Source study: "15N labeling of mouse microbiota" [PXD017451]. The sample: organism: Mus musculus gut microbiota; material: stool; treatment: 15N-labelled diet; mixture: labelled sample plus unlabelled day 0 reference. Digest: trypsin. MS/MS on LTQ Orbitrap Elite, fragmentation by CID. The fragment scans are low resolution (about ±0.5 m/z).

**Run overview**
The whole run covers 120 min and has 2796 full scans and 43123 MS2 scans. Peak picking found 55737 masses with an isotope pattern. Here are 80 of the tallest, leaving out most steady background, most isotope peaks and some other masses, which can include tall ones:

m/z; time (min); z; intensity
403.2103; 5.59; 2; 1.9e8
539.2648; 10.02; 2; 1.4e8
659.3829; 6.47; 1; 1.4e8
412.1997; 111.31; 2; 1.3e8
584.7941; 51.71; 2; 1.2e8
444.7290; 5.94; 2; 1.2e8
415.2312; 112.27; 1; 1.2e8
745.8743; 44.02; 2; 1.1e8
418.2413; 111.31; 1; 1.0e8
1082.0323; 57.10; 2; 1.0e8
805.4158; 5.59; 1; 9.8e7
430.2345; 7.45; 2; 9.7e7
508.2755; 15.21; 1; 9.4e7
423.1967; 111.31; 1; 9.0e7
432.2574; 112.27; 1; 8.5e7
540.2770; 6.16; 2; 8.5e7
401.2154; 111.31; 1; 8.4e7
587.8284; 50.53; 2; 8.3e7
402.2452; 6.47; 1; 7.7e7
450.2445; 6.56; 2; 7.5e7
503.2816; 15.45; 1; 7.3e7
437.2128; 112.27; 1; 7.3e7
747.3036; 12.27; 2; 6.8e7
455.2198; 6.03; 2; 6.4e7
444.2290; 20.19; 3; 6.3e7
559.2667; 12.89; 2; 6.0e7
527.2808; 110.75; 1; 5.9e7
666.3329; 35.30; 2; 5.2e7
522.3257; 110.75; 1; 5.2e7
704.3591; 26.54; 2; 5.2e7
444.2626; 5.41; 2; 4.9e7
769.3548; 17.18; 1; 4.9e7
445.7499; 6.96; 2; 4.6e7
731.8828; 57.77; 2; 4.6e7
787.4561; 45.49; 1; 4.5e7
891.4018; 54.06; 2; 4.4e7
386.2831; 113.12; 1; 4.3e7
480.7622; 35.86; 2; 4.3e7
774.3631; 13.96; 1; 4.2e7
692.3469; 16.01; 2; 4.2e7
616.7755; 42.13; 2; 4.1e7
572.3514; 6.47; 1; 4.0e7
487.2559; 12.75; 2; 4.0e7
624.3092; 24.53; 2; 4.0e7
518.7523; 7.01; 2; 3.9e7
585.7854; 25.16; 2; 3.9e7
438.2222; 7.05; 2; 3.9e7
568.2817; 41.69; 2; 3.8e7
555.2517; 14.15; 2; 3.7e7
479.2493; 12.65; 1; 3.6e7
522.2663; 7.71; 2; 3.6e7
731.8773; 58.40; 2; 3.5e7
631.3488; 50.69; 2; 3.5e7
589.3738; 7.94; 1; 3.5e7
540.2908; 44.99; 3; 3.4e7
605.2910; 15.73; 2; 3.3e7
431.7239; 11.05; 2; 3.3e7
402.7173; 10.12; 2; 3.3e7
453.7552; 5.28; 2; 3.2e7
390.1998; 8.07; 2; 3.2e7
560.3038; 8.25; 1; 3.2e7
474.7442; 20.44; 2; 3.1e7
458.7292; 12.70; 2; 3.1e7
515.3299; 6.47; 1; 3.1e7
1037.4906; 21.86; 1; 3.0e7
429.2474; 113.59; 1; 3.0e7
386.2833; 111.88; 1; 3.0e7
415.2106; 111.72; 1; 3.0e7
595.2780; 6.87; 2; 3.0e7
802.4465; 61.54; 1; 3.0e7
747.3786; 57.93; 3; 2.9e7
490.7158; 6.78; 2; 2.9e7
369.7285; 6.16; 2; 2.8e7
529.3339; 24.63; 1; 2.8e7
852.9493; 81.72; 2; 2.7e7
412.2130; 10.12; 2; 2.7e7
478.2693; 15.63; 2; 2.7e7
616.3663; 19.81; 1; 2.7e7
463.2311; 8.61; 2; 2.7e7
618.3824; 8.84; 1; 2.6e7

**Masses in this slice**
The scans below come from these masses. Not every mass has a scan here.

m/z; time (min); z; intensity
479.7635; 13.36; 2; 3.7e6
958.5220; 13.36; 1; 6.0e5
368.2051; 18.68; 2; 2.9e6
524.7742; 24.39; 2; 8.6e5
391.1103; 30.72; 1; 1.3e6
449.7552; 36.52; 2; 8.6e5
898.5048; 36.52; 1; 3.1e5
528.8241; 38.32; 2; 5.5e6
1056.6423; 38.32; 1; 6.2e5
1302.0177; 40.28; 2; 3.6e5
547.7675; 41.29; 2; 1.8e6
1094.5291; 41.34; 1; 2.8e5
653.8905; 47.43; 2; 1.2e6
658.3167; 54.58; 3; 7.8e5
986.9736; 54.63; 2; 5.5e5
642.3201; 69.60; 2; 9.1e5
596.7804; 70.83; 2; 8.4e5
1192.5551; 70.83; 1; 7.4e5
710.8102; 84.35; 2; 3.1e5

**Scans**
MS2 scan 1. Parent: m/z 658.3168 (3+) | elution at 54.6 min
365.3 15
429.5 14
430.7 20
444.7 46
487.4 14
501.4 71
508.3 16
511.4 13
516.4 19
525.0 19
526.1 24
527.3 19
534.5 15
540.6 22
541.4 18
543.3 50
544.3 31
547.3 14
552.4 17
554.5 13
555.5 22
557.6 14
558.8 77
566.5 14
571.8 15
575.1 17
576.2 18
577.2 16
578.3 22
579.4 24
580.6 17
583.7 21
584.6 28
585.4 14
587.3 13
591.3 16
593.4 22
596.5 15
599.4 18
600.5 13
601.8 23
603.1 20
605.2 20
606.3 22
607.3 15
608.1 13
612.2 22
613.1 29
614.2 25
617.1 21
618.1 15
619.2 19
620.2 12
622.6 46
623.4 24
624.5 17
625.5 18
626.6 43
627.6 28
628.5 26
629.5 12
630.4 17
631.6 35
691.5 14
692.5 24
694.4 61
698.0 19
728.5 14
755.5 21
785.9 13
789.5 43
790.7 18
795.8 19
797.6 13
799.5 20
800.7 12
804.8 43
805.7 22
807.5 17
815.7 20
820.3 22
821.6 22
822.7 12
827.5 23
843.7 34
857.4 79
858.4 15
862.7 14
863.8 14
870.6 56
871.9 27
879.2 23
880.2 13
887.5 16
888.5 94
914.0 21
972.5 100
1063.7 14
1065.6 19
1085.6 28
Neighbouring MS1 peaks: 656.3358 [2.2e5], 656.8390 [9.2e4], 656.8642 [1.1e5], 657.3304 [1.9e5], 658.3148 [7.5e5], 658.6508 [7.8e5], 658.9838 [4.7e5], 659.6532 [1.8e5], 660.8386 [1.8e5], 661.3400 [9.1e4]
Labelled peaks:
y3: 365.3
y5: 579.4
y6: 694.4
y7: 857.4
y8: 972.5
y9: 1085.6
y9^2: 543.3
y15^2: 827.5
b4: 516.4
b7: 789.5
b8: 888.5
b8^2: 444.7
b9^2: 501.4
b10^2: 558.8
b12^2: 698.0
b13^2: 755.5
b14^2: 804.8
b15^2: 870.6
b16^2: 914.0
b5-H2O: 599.4
b11-H2O^2: 631.6
b7 isotope: 790.7
y7 isotope: 858.4
Best match: YRPVTGDVLDYDDVMSK (near certain, 99%)

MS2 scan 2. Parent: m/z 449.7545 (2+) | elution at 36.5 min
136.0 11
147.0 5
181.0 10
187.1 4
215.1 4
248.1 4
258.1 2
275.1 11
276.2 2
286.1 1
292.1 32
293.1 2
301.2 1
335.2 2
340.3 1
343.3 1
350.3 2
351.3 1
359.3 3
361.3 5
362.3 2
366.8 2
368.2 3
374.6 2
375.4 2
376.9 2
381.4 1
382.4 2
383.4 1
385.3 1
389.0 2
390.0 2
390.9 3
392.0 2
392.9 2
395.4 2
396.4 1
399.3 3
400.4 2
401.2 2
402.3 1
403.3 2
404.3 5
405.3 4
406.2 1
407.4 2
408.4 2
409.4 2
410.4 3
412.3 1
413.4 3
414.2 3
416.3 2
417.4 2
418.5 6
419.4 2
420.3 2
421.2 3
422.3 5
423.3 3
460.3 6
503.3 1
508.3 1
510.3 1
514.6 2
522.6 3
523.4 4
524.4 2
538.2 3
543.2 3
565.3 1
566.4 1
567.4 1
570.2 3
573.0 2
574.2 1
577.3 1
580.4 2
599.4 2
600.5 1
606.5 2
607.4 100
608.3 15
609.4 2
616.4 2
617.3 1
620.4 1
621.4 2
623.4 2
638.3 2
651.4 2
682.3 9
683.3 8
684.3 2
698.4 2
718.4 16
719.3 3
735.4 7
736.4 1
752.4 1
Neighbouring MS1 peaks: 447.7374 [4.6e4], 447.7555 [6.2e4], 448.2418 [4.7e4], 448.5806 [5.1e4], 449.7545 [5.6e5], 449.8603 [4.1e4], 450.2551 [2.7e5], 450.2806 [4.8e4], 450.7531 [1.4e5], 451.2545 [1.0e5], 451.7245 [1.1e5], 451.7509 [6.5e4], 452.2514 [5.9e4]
Labelled peaks:
y1: 147.0
y2: 248.1
y3: 361.3
y4: 460.3
y5: 607.4
b2: 292.1
b4: 538.2
b5: 651.4
y6-NH3: 718.4
b2-NH3: 275.1
b3-H2O: 421.2
y5 isotope: 608.3
y6-NH3 isotope: 719.3
Best match: YQFVITK (near certain, 99%)

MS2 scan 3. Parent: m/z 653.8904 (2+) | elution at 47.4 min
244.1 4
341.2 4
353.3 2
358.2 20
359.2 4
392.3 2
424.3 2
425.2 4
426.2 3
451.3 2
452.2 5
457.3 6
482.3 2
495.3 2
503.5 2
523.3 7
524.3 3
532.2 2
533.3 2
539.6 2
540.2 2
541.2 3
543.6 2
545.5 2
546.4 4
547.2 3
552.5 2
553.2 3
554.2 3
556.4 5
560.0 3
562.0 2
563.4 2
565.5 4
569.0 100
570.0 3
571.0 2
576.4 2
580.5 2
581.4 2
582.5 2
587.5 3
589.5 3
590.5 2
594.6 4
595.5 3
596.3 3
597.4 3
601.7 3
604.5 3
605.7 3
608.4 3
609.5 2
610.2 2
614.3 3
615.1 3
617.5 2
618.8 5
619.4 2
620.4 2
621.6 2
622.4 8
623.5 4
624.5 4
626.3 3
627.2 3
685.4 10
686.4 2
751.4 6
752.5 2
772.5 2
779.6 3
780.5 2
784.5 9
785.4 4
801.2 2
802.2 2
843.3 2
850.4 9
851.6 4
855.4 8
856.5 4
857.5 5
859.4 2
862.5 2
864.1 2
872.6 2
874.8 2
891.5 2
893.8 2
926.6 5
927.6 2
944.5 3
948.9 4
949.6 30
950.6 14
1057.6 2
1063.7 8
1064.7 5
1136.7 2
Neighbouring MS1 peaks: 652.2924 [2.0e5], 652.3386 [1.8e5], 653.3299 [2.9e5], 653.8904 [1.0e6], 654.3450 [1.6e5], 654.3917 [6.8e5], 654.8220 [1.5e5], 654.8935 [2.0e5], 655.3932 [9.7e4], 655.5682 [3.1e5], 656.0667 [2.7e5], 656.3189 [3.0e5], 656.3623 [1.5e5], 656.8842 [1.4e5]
Labelled peaks:
y2: 244.1
y3: 358.2
y4: 457.3
y5: 556.4
y6: 685.4
y7: 784.5
y8: 855.4
y9: 926.6
y11: 1136.7
y11^2: 569.0
b5: 452.2
b6: 523.3
b7: 622.4
b8: 751.4
b9: 850.4
b10: 949.6
b11: 1063.7
y3-NH3: 341.2
a5: 424.3
y3 isotope: 359.2
b6 isotope: 524.3
b7 isotope: 623.5
y6 isotope: 686.4
b8 isotope: 752.5
y7 isotope: 785.4
b9 isotope: 851.6
y8 isotope: 856.5
y9 isotope: 927.6
b10 isotope: 950.6
b11 isotope: 1064.7
Best match: VAPLAAVEVVNPK (near certain, 99%)

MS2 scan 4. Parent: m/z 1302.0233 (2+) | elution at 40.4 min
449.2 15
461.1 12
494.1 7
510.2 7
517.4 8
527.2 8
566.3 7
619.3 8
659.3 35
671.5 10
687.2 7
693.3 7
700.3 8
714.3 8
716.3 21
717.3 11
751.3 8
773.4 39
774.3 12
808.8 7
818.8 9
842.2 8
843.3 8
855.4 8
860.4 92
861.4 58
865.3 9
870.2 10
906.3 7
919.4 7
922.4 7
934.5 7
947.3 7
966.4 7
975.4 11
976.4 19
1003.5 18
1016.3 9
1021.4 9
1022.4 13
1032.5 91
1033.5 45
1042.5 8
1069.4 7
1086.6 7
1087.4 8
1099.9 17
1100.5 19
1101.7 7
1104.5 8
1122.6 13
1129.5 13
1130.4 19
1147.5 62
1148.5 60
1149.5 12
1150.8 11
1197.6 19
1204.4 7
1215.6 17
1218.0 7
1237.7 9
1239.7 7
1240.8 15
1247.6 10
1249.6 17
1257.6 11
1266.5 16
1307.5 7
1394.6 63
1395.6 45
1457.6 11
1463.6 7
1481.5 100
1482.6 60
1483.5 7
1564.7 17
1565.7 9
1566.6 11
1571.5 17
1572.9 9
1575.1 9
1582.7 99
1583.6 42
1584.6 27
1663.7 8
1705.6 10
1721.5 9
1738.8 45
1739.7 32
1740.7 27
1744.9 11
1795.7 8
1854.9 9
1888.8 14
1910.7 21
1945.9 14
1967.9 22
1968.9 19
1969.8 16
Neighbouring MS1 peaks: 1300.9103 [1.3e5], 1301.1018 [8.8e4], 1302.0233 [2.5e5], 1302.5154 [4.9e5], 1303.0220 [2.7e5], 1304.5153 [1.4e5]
Labelled peaks:
y3: 449.2
y5: 659.3
y6: 716.3
y7: 773.4
y8: 860.4
y9: 975.4
y10: 1032.5
y11: 1147.5
y12: 1307.5
y13: 1394.6
y14: 1481.5
y15: 1582.7
y17: 1738.8
y17^2: 870.2
y19: 1910.7
y20: 1967.9
b7: 693.3
b9: 865.3
b10: 922.4
b11: 1021.4
b12: 1122.6
b16: 1571.5
y11-H2O: 1129.5
y11-NH3: 1130.4
y14-H2O: 1463.6
y15-H2O: 1564.7
y16-H2O: 1663.7
y25-H2O^2: 1249.6
b6-NH3: 619.3
b11-H2O: 1003.5
b12-H2O: 1104.5
y6 isotope: 717.3
y7 isotope: 774.3
y8 isotope: 861.4
y10 isotope: 1033.5
y13 isotope: 1395.6
y14 isotope: 1482.6
y15-H2O isotope: 1565.7
y15 isotope: 1583.6
y17 isotope: 1739.7
y20 isotope: 1968.9
Best match: SSMVC[Carbamidomethyl]AGGDGVTSSC[Carbamidomethyl]N[Deamidated]GDSGGPLNC[Carbamidomethyl]R (very likely, 85%)

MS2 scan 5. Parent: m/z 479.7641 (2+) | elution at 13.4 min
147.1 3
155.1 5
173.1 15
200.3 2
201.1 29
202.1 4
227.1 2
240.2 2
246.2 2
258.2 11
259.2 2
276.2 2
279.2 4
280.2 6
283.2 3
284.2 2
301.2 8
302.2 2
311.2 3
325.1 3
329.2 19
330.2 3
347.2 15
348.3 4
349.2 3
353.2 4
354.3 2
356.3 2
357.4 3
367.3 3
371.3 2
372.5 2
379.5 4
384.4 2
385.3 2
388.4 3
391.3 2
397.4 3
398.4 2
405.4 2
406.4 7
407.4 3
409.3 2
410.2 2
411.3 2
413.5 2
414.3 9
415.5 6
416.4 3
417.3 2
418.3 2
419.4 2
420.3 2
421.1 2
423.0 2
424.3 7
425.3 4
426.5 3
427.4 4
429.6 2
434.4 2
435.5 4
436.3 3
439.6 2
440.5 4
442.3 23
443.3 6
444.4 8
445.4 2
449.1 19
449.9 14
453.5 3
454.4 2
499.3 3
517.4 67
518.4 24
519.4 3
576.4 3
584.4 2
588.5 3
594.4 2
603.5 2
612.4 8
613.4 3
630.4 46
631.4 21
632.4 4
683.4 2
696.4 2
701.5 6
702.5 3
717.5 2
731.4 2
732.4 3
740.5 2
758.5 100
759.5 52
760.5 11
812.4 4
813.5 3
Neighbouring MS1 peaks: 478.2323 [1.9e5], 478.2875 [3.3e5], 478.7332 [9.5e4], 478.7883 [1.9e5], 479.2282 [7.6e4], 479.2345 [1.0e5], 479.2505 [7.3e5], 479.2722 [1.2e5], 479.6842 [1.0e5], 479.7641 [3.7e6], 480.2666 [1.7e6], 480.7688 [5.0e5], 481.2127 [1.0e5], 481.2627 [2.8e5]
Labelled peaks:
y1: 147.1
y2: 276.2
y3: 347.2
y5: 517.4
y6: 630.4
y7: 701.5
y8: 758.5
b2: 201.1
b3: 258.2
b4: 329.2
b5: 442.3
b7: 612.4
b9: 812.4
b3-H2O: 240.2
b4-H2O: 311.2
b5-H2O: 424.3
b7-H2O: 594.4
a2: 173.1
a4: 301.2
y5 isotope: 518.4
y6 isotope: 631.4
y7 isotope: 702.5
y8 isotope: 759.5
b9 isotope: 813.5
Best match: AEGAIGIAEK (near certain, 99%)

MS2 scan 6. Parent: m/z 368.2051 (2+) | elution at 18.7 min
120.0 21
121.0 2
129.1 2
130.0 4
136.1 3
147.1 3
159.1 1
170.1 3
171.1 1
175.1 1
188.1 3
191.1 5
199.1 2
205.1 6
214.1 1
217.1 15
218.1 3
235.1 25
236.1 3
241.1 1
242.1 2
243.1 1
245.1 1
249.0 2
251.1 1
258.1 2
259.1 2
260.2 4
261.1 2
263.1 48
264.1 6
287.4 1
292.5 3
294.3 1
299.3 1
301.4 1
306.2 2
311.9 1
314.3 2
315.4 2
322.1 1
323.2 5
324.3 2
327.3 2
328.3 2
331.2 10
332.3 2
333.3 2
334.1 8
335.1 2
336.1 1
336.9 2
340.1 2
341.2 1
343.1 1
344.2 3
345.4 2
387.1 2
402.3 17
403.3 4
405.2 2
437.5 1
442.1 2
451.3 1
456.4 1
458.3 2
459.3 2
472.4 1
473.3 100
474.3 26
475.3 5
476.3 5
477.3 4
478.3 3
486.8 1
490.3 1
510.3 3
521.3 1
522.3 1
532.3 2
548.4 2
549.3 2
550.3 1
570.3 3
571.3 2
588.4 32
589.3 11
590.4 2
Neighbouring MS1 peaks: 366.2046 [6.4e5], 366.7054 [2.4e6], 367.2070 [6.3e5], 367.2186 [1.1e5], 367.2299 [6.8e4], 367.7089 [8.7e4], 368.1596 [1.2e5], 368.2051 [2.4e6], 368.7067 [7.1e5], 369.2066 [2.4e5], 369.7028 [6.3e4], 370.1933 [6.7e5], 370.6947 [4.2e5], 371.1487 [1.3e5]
Labelled peaks:
y1: 147.1
y2: 260.2
y3: 331.2
y4: 402.3
y5: 473.3
y6: 588.4
b2: 263.1
b3: 334.1
b6: 589.3
y1-H2O: 129.1
y6-H2O: 570.3
b5-H2O: 458.3
a2: 235.1
y4 isotope: 403.3
y5 isotope: 474.3
b6 isotope: 590.4
Best match: FDAAALK (near certain, 99%)

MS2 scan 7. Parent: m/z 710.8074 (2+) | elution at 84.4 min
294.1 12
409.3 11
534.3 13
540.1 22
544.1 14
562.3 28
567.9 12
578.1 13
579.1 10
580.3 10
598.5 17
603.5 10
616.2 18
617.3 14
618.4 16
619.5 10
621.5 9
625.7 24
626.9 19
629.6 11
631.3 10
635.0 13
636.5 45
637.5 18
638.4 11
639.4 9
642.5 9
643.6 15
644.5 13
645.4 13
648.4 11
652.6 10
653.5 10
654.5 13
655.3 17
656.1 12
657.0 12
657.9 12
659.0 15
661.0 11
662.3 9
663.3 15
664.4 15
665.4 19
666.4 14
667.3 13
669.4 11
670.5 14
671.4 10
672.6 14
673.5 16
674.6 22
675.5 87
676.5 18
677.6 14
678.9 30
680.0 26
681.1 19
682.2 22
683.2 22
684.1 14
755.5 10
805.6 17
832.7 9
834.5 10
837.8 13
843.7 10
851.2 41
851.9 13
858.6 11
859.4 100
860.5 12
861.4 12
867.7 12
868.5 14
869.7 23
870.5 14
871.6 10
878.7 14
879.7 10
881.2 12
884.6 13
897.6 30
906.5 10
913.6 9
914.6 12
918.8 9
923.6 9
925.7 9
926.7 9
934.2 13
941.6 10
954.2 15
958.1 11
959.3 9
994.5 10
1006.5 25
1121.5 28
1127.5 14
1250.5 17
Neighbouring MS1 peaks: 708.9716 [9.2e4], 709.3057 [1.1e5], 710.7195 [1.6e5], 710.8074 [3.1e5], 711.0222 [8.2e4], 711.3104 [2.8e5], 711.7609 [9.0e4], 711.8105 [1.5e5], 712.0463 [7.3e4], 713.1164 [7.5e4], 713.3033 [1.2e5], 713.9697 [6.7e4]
Labelled peaks:
y2: 294.1
y3: 409.3
y5: 655.3
y7: 859.4
y8: 1006.5
y9: 1121.5
y10: 1250.5
b5: 562.3
b10: 1127.5
y7 isotope: 860.5
Best match: GLEDFFGDMDFK (near certain, 99%)

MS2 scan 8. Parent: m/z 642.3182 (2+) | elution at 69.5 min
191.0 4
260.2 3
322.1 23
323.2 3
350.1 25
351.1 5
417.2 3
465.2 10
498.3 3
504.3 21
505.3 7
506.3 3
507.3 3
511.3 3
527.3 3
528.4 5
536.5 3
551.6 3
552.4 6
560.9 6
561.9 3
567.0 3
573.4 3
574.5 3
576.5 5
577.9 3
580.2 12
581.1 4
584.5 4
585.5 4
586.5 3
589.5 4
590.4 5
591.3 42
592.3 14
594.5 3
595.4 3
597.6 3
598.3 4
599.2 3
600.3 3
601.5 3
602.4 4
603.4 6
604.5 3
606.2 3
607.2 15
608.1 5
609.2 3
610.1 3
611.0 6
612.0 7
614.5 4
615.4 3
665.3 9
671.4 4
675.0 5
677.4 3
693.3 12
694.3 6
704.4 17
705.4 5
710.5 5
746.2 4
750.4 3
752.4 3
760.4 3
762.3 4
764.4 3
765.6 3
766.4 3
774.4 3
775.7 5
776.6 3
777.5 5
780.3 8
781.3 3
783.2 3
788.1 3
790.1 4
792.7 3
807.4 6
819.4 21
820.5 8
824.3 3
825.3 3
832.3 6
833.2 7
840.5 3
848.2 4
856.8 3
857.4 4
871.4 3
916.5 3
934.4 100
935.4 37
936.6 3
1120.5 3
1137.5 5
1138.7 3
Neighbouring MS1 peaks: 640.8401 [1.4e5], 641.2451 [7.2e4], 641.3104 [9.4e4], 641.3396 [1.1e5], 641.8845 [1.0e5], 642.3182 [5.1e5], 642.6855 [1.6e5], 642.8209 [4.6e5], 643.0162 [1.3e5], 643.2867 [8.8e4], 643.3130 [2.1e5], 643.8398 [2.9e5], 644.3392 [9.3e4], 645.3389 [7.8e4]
Labelled peaks:
y2: 260.2
y4: 504.3
y5: 591.3
y6: 704.4
y7: 819.4
y8: 934.4
y9: 1120.5
b2: 350.1
b3: 465.2
b4: 580.2
b5: 693.3
b6: 780.3
b9: 1137.5
y5-H2O: 573.4
y8-H2O: 916.5
b6-H2O: 762.3
a2: 322.1
a5: 665.3
b2 isotope: 351.1
y4 isotope: 505.3
b4 isotope: 581.1
y5 isotope: 592.3
b5 isotope: 694.3
y6 isotope: 705.4
b6 isotope: 781.3
y7 isotope: 820.5
y8 isotope: 935.4
b9 isotope: 1138.7
Best match: YWDDISPFIK (near certain, 99%)

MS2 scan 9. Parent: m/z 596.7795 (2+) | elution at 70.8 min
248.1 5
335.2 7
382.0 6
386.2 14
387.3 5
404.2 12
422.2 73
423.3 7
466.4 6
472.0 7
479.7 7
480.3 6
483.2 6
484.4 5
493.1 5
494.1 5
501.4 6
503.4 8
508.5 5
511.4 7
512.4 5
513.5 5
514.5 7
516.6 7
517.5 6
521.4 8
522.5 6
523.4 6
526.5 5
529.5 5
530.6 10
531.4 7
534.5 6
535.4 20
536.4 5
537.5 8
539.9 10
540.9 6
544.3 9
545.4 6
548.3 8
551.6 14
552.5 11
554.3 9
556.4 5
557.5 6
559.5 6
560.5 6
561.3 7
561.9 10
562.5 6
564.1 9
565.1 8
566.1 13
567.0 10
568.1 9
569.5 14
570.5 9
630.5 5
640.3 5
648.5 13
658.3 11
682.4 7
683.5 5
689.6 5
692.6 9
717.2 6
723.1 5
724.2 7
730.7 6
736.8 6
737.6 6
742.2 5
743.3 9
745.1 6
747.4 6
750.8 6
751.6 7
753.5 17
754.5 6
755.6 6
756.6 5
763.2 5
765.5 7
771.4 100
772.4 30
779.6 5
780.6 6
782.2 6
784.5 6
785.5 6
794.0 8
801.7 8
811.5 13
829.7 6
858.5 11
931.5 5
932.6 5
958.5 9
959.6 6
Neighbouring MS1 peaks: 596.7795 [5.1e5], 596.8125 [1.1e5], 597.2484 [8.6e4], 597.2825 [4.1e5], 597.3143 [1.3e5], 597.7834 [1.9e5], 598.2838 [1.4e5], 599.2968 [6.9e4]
Labelled peaks:
y2: 248.1
y3: 335.2
y4: 422.2
y5: 535.4
y6: 682.4
b5: 658.3
b6: 771.4
b7: 858.5
y4-H2O: 404.2
b5-H2O: 640.3
b6-H2O: 753.5
a4: 483.2
y4 isotope: 423.3
y5 isotope: 536.4
b6-H2O isotope: 754.5
b6 isotope: 772.4
Best match: FESFFLSSTQ (near certain, 99%)

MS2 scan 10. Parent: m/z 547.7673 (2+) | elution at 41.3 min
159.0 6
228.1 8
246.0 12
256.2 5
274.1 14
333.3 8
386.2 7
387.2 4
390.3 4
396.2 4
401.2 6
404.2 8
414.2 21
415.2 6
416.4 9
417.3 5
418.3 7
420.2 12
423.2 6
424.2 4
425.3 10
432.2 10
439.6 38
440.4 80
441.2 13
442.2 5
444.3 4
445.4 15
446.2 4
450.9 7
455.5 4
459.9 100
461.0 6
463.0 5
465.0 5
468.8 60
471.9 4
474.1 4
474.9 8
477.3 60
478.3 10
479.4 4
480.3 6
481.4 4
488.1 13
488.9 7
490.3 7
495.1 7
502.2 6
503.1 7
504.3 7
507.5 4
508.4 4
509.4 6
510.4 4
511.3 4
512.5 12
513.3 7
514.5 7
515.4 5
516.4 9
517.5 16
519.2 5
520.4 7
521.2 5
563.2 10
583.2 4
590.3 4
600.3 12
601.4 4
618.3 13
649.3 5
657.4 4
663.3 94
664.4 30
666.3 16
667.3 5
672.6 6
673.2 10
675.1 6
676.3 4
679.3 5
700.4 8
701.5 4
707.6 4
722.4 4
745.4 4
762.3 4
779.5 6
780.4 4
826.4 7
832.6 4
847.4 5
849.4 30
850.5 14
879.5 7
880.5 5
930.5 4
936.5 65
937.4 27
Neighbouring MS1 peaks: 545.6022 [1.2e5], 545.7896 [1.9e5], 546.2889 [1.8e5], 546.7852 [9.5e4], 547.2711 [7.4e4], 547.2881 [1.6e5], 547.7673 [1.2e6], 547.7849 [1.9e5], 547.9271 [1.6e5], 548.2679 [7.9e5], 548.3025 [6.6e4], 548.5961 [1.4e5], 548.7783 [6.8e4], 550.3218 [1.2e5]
Labelled peaks:
y3: 333.3
y4: 420.2
y5: 477.3
y6: 663.3
y7: 849.4
y7^2: 425.3
y8: 936.5
y8^2: 468.8
b4: 432.2
b5: 618.3
b7: 762.3
y8-H2O^2: 459.9
b4-H2O: 414.2
b5-H2O: 600.3
b6-H2O: 657.4
b9-H2O: 930.5
a4: 404.2
b3 or y2: 246.0
b4-H2O isotope: 415.2
y5 isotope: 478.3
b5-H2O isotope: 601.4
y6 isotope: 664.4
y7 isotope: 850.5
y8 isotope: 937.4
Best match: SASWWGSSVK (near certain, 99%)

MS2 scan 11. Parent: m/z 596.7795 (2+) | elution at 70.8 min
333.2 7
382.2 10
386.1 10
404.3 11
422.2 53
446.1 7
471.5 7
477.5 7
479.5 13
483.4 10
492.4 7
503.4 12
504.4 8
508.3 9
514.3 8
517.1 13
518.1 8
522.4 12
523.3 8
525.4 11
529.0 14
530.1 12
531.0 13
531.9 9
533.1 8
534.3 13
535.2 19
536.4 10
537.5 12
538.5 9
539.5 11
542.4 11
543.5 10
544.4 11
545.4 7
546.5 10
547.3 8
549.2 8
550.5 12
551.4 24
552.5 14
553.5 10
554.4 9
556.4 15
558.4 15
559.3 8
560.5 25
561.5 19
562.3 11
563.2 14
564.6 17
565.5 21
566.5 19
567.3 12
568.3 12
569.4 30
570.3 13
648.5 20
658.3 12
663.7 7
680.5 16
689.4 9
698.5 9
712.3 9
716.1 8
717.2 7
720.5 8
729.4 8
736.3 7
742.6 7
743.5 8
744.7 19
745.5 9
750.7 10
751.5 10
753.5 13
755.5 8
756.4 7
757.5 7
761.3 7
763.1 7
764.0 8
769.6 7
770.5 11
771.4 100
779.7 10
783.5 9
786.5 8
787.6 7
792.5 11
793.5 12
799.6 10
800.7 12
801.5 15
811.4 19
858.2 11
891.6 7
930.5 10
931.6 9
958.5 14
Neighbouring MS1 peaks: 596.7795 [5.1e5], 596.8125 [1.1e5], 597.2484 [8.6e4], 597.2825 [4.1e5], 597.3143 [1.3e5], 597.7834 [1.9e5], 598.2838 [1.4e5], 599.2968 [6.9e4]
Labelled peaks: -
Best match: unidentified

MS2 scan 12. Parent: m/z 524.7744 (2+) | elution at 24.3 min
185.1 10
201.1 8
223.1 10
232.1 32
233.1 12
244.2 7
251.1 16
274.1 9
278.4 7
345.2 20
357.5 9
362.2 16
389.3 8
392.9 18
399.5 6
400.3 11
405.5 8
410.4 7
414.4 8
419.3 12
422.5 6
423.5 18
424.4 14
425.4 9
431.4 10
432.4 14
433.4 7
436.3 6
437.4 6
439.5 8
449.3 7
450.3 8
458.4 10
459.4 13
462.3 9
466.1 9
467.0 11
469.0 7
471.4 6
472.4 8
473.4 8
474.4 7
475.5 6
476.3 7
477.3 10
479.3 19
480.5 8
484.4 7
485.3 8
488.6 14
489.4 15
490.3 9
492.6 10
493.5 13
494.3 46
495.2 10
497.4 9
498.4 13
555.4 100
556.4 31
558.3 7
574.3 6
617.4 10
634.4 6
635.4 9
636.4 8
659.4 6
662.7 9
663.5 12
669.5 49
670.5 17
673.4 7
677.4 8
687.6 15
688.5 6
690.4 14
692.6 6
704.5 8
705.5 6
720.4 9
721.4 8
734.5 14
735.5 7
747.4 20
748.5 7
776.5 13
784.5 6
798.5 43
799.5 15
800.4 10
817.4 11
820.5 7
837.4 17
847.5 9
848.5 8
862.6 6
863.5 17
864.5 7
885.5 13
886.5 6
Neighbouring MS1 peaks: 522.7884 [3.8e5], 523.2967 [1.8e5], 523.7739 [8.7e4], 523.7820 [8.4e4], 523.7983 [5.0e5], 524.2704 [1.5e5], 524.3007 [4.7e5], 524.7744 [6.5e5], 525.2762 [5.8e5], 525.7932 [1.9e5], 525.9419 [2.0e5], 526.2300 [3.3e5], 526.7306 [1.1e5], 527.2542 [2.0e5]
Labelled peaks:
y2: 232.1
y3: 345.2
y4: 458.4
y5: 555.4
y6: 669.5
y7: 798.5
y8: 885.5
b2: 251.1
b4: 494.3
b6: 704.5
b7: 817.4
b3-H2O: 362.2
b4-H2O: 476.3
b5-NH3: 574.3
a2: 223.1
b4 isotope: 495.2
y5 isotope: 556.4
y6 isotope: 670.5
y8 isotope: 886.5
Best match: YSENPIIGR (near certain, 98%)

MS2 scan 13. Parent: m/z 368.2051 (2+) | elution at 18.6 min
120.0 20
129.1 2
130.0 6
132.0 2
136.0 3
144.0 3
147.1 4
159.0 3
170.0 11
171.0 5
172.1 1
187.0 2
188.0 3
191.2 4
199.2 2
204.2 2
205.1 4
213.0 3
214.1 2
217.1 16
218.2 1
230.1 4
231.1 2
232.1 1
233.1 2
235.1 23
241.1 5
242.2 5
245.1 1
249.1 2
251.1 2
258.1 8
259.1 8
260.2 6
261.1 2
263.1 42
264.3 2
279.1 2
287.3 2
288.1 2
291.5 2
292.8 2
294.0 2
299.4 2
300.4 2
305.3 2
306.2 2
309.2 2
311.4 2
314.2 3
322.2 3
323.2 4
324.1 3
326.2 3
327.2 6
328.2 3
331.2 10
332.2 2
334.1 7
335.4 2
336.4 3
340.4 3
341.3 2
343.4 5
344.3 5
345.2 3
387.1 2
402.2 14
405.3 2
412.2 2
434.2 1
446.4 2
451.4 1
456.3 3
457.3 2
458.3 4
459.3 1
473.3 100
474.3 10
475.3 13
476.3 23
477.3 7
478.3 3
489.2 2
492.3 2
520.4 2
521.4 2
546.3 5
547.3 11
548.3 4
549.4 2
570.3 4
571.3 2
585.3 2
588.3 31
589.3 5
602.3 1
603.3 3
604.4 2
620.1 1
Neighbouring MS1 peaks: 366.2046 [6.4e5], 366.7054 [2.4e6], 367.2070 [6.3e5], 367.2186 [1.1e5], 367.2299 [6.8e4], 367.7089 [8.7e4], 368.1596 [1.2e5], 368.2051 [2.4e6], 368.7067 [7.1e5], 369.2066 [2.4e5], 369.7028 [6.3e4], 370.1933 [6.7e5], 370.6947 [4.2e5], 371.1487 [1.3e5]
The same precursor as scan 6 and at about the same time. The peaks in common include scan 6's b2, b3, y1, y3, y4, y5 and y6.
Labelled peaks:
y1: 147.1
y3: 331.2
y4: 402.2
y5: 473.3
y6: 588.3
b2: 263.1
b3: 334.1
b5: 476.3
y1-NH3: 130.0
y2-H2O: 242.2
y3-NH3: 314.2
y6-H2O: 570.3
a2: 235.1
a3: 306.2
y5 isotope: 474.3
b5 isotope: 477.3
Best match: FDAAALK (near certain, 99%)

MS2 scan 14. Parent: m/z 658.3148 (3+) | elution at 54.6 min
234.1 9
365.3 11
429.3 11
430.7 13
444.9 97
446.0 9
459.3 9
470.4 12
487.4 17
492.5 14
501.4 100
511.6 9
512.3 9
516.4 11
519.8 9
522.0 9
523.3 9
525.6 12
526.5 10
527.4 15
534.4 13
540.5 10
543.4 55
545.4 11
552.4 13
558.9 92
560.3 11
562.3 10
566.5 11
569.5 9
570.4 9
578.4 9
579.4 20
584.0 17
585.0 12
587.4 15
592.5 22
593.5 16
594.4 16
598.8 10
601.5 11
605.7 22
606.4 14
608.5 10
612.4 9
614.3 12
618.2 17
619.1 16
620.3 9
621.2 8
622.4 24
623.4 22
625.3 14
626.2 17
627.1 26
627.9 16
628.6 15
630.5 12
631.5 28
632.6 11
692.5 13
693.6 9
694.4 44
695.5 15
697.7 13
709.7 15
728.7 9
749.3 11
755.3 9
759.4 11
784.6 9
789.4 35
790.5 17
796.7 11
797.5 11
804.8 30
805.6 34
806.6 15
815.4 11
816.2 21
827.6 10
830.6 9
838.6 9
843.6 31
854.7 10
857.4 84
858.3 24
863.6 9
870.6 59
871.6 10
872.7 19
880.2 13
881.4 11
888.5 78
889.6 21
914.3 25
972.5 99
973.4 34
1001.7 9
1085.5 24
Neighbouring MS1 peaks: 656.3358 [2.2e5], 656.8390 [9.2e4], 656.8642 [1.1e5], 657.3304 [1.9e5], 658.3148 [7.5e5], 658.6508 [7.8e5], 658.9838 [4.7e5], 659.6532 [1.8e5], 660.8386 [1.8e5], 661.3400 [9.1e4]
Same precursor as scan 1 and at about the same time. Shared peaks include scan 1's b15^2, y3, y6, y7, y8, y9, y9^2 and y15^2.
Labelled peaks:
y2: 234.1
y3: 365.3
y6: 694.4
y7: 857.4
y8: 972.5
y9: 1085.5
y9^2: 543.4
y15^2: 827.6
b4: 516.4
b7: 789.4
b8: 888.5
b8^2: 444.9
b9: 1001.7
b9^2: 501.4
b10^2: 558.9
b14^2: 804.8
b15^2: 870.6
y6 isotope: 695.5
b7 isotope: 790.5
y7 isotope: 858.3
b8 isotope: 889.6
y8 isotope: 973.4
Best match: YRPVTGDVLDYDDVMSK (near certain, 99%)

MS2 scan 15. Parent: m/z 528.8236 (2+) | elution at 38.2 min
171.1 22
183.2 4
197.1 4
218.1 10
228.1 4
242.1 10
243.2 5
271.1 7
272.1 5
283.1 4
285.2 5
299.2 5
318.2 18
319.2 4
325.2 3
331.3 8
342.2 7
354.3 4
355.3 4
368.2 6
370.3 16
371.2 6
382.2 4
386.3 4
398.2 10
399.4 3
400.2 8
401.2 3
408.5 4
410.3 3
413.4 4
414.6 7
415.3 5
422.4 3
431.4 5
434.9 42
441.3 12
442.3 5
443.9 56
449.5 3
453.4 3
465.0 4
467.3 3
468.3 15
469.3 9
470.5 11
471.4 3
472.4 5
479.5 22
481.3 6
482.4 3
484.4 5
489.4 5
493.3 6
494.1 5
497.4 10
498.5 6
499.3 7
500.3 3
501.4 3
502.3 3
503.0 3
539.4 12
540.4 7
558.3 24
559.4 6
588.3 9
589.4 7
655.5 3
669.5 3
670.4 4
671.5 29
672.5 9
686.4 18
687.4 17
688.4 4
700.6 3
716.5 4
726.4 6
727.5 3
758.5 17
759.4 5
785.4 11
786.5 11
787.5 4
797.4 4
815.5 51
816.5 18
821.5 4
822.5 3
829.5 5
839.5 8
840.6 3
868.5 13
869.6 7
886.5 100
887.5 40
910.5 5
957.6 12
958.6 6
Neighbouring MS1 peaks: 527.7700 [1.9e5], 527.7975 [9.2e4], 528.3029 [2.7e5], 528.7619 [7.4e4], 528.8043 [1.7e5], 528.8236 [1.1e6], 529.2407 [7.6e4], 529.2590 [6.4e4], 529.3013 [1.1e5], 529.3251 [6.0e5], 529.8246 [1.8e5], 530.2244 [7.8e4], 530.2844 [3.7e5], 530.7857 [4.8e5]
Labelled peaks:
y2: 218.1
y3: 331.3
y5: 558.3
y6: 671.5
y7: 758.5
y8: 815.5
y9: 886.5
y9^2: 443.9
y10: 957.6
y10^2: 479.5
b2: 171.1
b3: 242.1
b4: 299.2
b5: 386.3
b6: 499.3
b8: 726.4
b9: 839.5
b10: 910.5
y9-H2O: 868.5
y9-H2O^2: 434.9
y10-H2O^2: 470.5
b5-H2O: 368.2
b6-H2O: 481.3
b9-H2O: 821.5
b6 isotope: 500.3
y5 isotope: 559.4
y6 isotope: 672.5
b8 isotope: 727.5
y7 isotope: 759.4
y8 isotope: 816.5
b9 isotope: 840.6
y9 isotope: 887.5
y10 isotope: 958.6
Best match: VAAGSINILAK (near certain, 99%)

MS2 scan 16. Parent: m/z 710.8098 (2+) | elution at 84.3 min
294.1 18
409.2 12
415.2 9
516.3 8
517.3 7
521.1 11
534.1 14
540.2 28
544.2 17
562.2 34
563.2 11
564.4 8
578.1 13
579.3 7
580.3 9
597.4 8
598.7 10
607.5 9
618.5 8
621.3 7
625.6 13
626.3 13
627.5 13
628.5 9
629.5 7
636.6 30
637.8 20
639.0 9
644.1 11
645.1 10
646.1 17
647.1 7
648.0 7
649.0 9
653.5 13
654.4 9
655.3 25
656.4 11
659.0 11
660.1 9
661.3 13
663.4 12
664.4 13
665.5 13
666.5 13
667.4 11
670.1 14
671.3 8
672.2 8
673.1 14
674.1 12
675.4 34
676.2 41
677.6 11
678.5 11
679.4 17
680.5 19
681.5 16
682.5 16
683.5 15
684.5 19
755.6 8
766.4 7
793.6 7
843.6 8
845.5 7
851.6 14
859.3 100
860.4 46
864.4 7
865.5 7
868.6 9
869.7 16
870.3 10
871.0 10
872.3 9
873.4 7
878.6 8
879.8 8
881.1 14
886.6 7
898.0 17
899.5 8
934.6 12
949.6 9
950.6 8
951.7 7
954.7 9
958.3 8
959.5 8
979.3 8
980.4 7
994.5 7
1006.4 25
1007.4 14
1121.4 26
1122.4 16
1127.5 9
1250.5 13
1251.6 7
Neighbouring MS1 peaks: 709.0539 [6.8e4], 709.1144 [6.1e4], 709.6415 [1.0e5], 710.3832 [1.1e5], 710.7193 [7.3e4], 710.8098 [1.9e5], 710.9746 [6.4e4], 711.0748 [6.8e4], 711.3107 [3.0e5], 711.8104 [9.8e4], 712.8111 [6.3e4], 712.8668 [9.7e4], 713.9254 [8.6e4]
The same precursor as scan 7 and at about the same time. Shared peaks include that scan's b10, y2, y3, y5, y7, y8, y9 and y10.
Labelled peaks:
y2: 294.1
y3: 409.2
y4: 540.2
y5: 655.3
y7: 859.3
y8: 1006.4
y9: 1121.4
y10: 1250.5
b4: 415.2
b5: 562.2
b7: 766.4
b10: 1127.5
b5-H2O: 544.2
a5: 534.1
b5 isotope: 563.2
y5 isotope: 656.4
y7 isotope: 860.4
y8 isotope: 1007.4
y9 isotope: 1122.4
y10 isotope: 1251.6
Best match: GLEDFFGDMDFK (near certain, 99%)

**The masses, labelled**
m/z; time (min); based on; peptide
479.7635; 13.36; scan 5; AEGAIGIAEK
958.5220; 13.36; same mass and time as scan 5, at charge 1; AEGAIGIAEK
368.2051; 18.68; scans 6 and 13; FDAAALK
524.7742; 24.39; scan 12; YSENPIIGR
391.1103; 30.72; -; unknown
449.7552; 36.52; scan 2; YQFVITK
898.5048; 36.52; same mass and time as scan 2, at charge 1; YQFVITK
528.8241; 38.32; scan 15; VAAGSINILAK
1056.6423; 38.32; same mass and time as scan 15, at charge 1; VAAGSINILAK
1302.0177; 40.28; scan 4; SSMVC[Carbamidomethyl]AGGDGVTSSC[Carbamidomethyl]N[Deamidated]GDSGGPLNC[Carbamidomethyl]R
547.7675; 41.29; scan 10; SASWWGSSVK
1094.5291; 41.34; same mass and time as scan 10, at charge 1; SASWWGSSVK
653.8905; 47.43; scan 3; VAPLAAVEVVNPK
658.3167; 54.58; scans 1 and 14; YRPVTGDVLDYDDVMSK
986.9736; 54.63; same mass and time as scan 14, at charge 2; YRPVTGDVLDYDDVMSK
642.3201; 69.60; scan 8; YWDDISPFIK
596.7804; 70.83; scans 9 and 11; FESFFLSSTQ
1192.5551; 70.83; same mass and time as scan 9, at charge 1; FESFFLSSTQ
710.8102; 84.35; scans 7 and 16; GLEDFFGDMDFK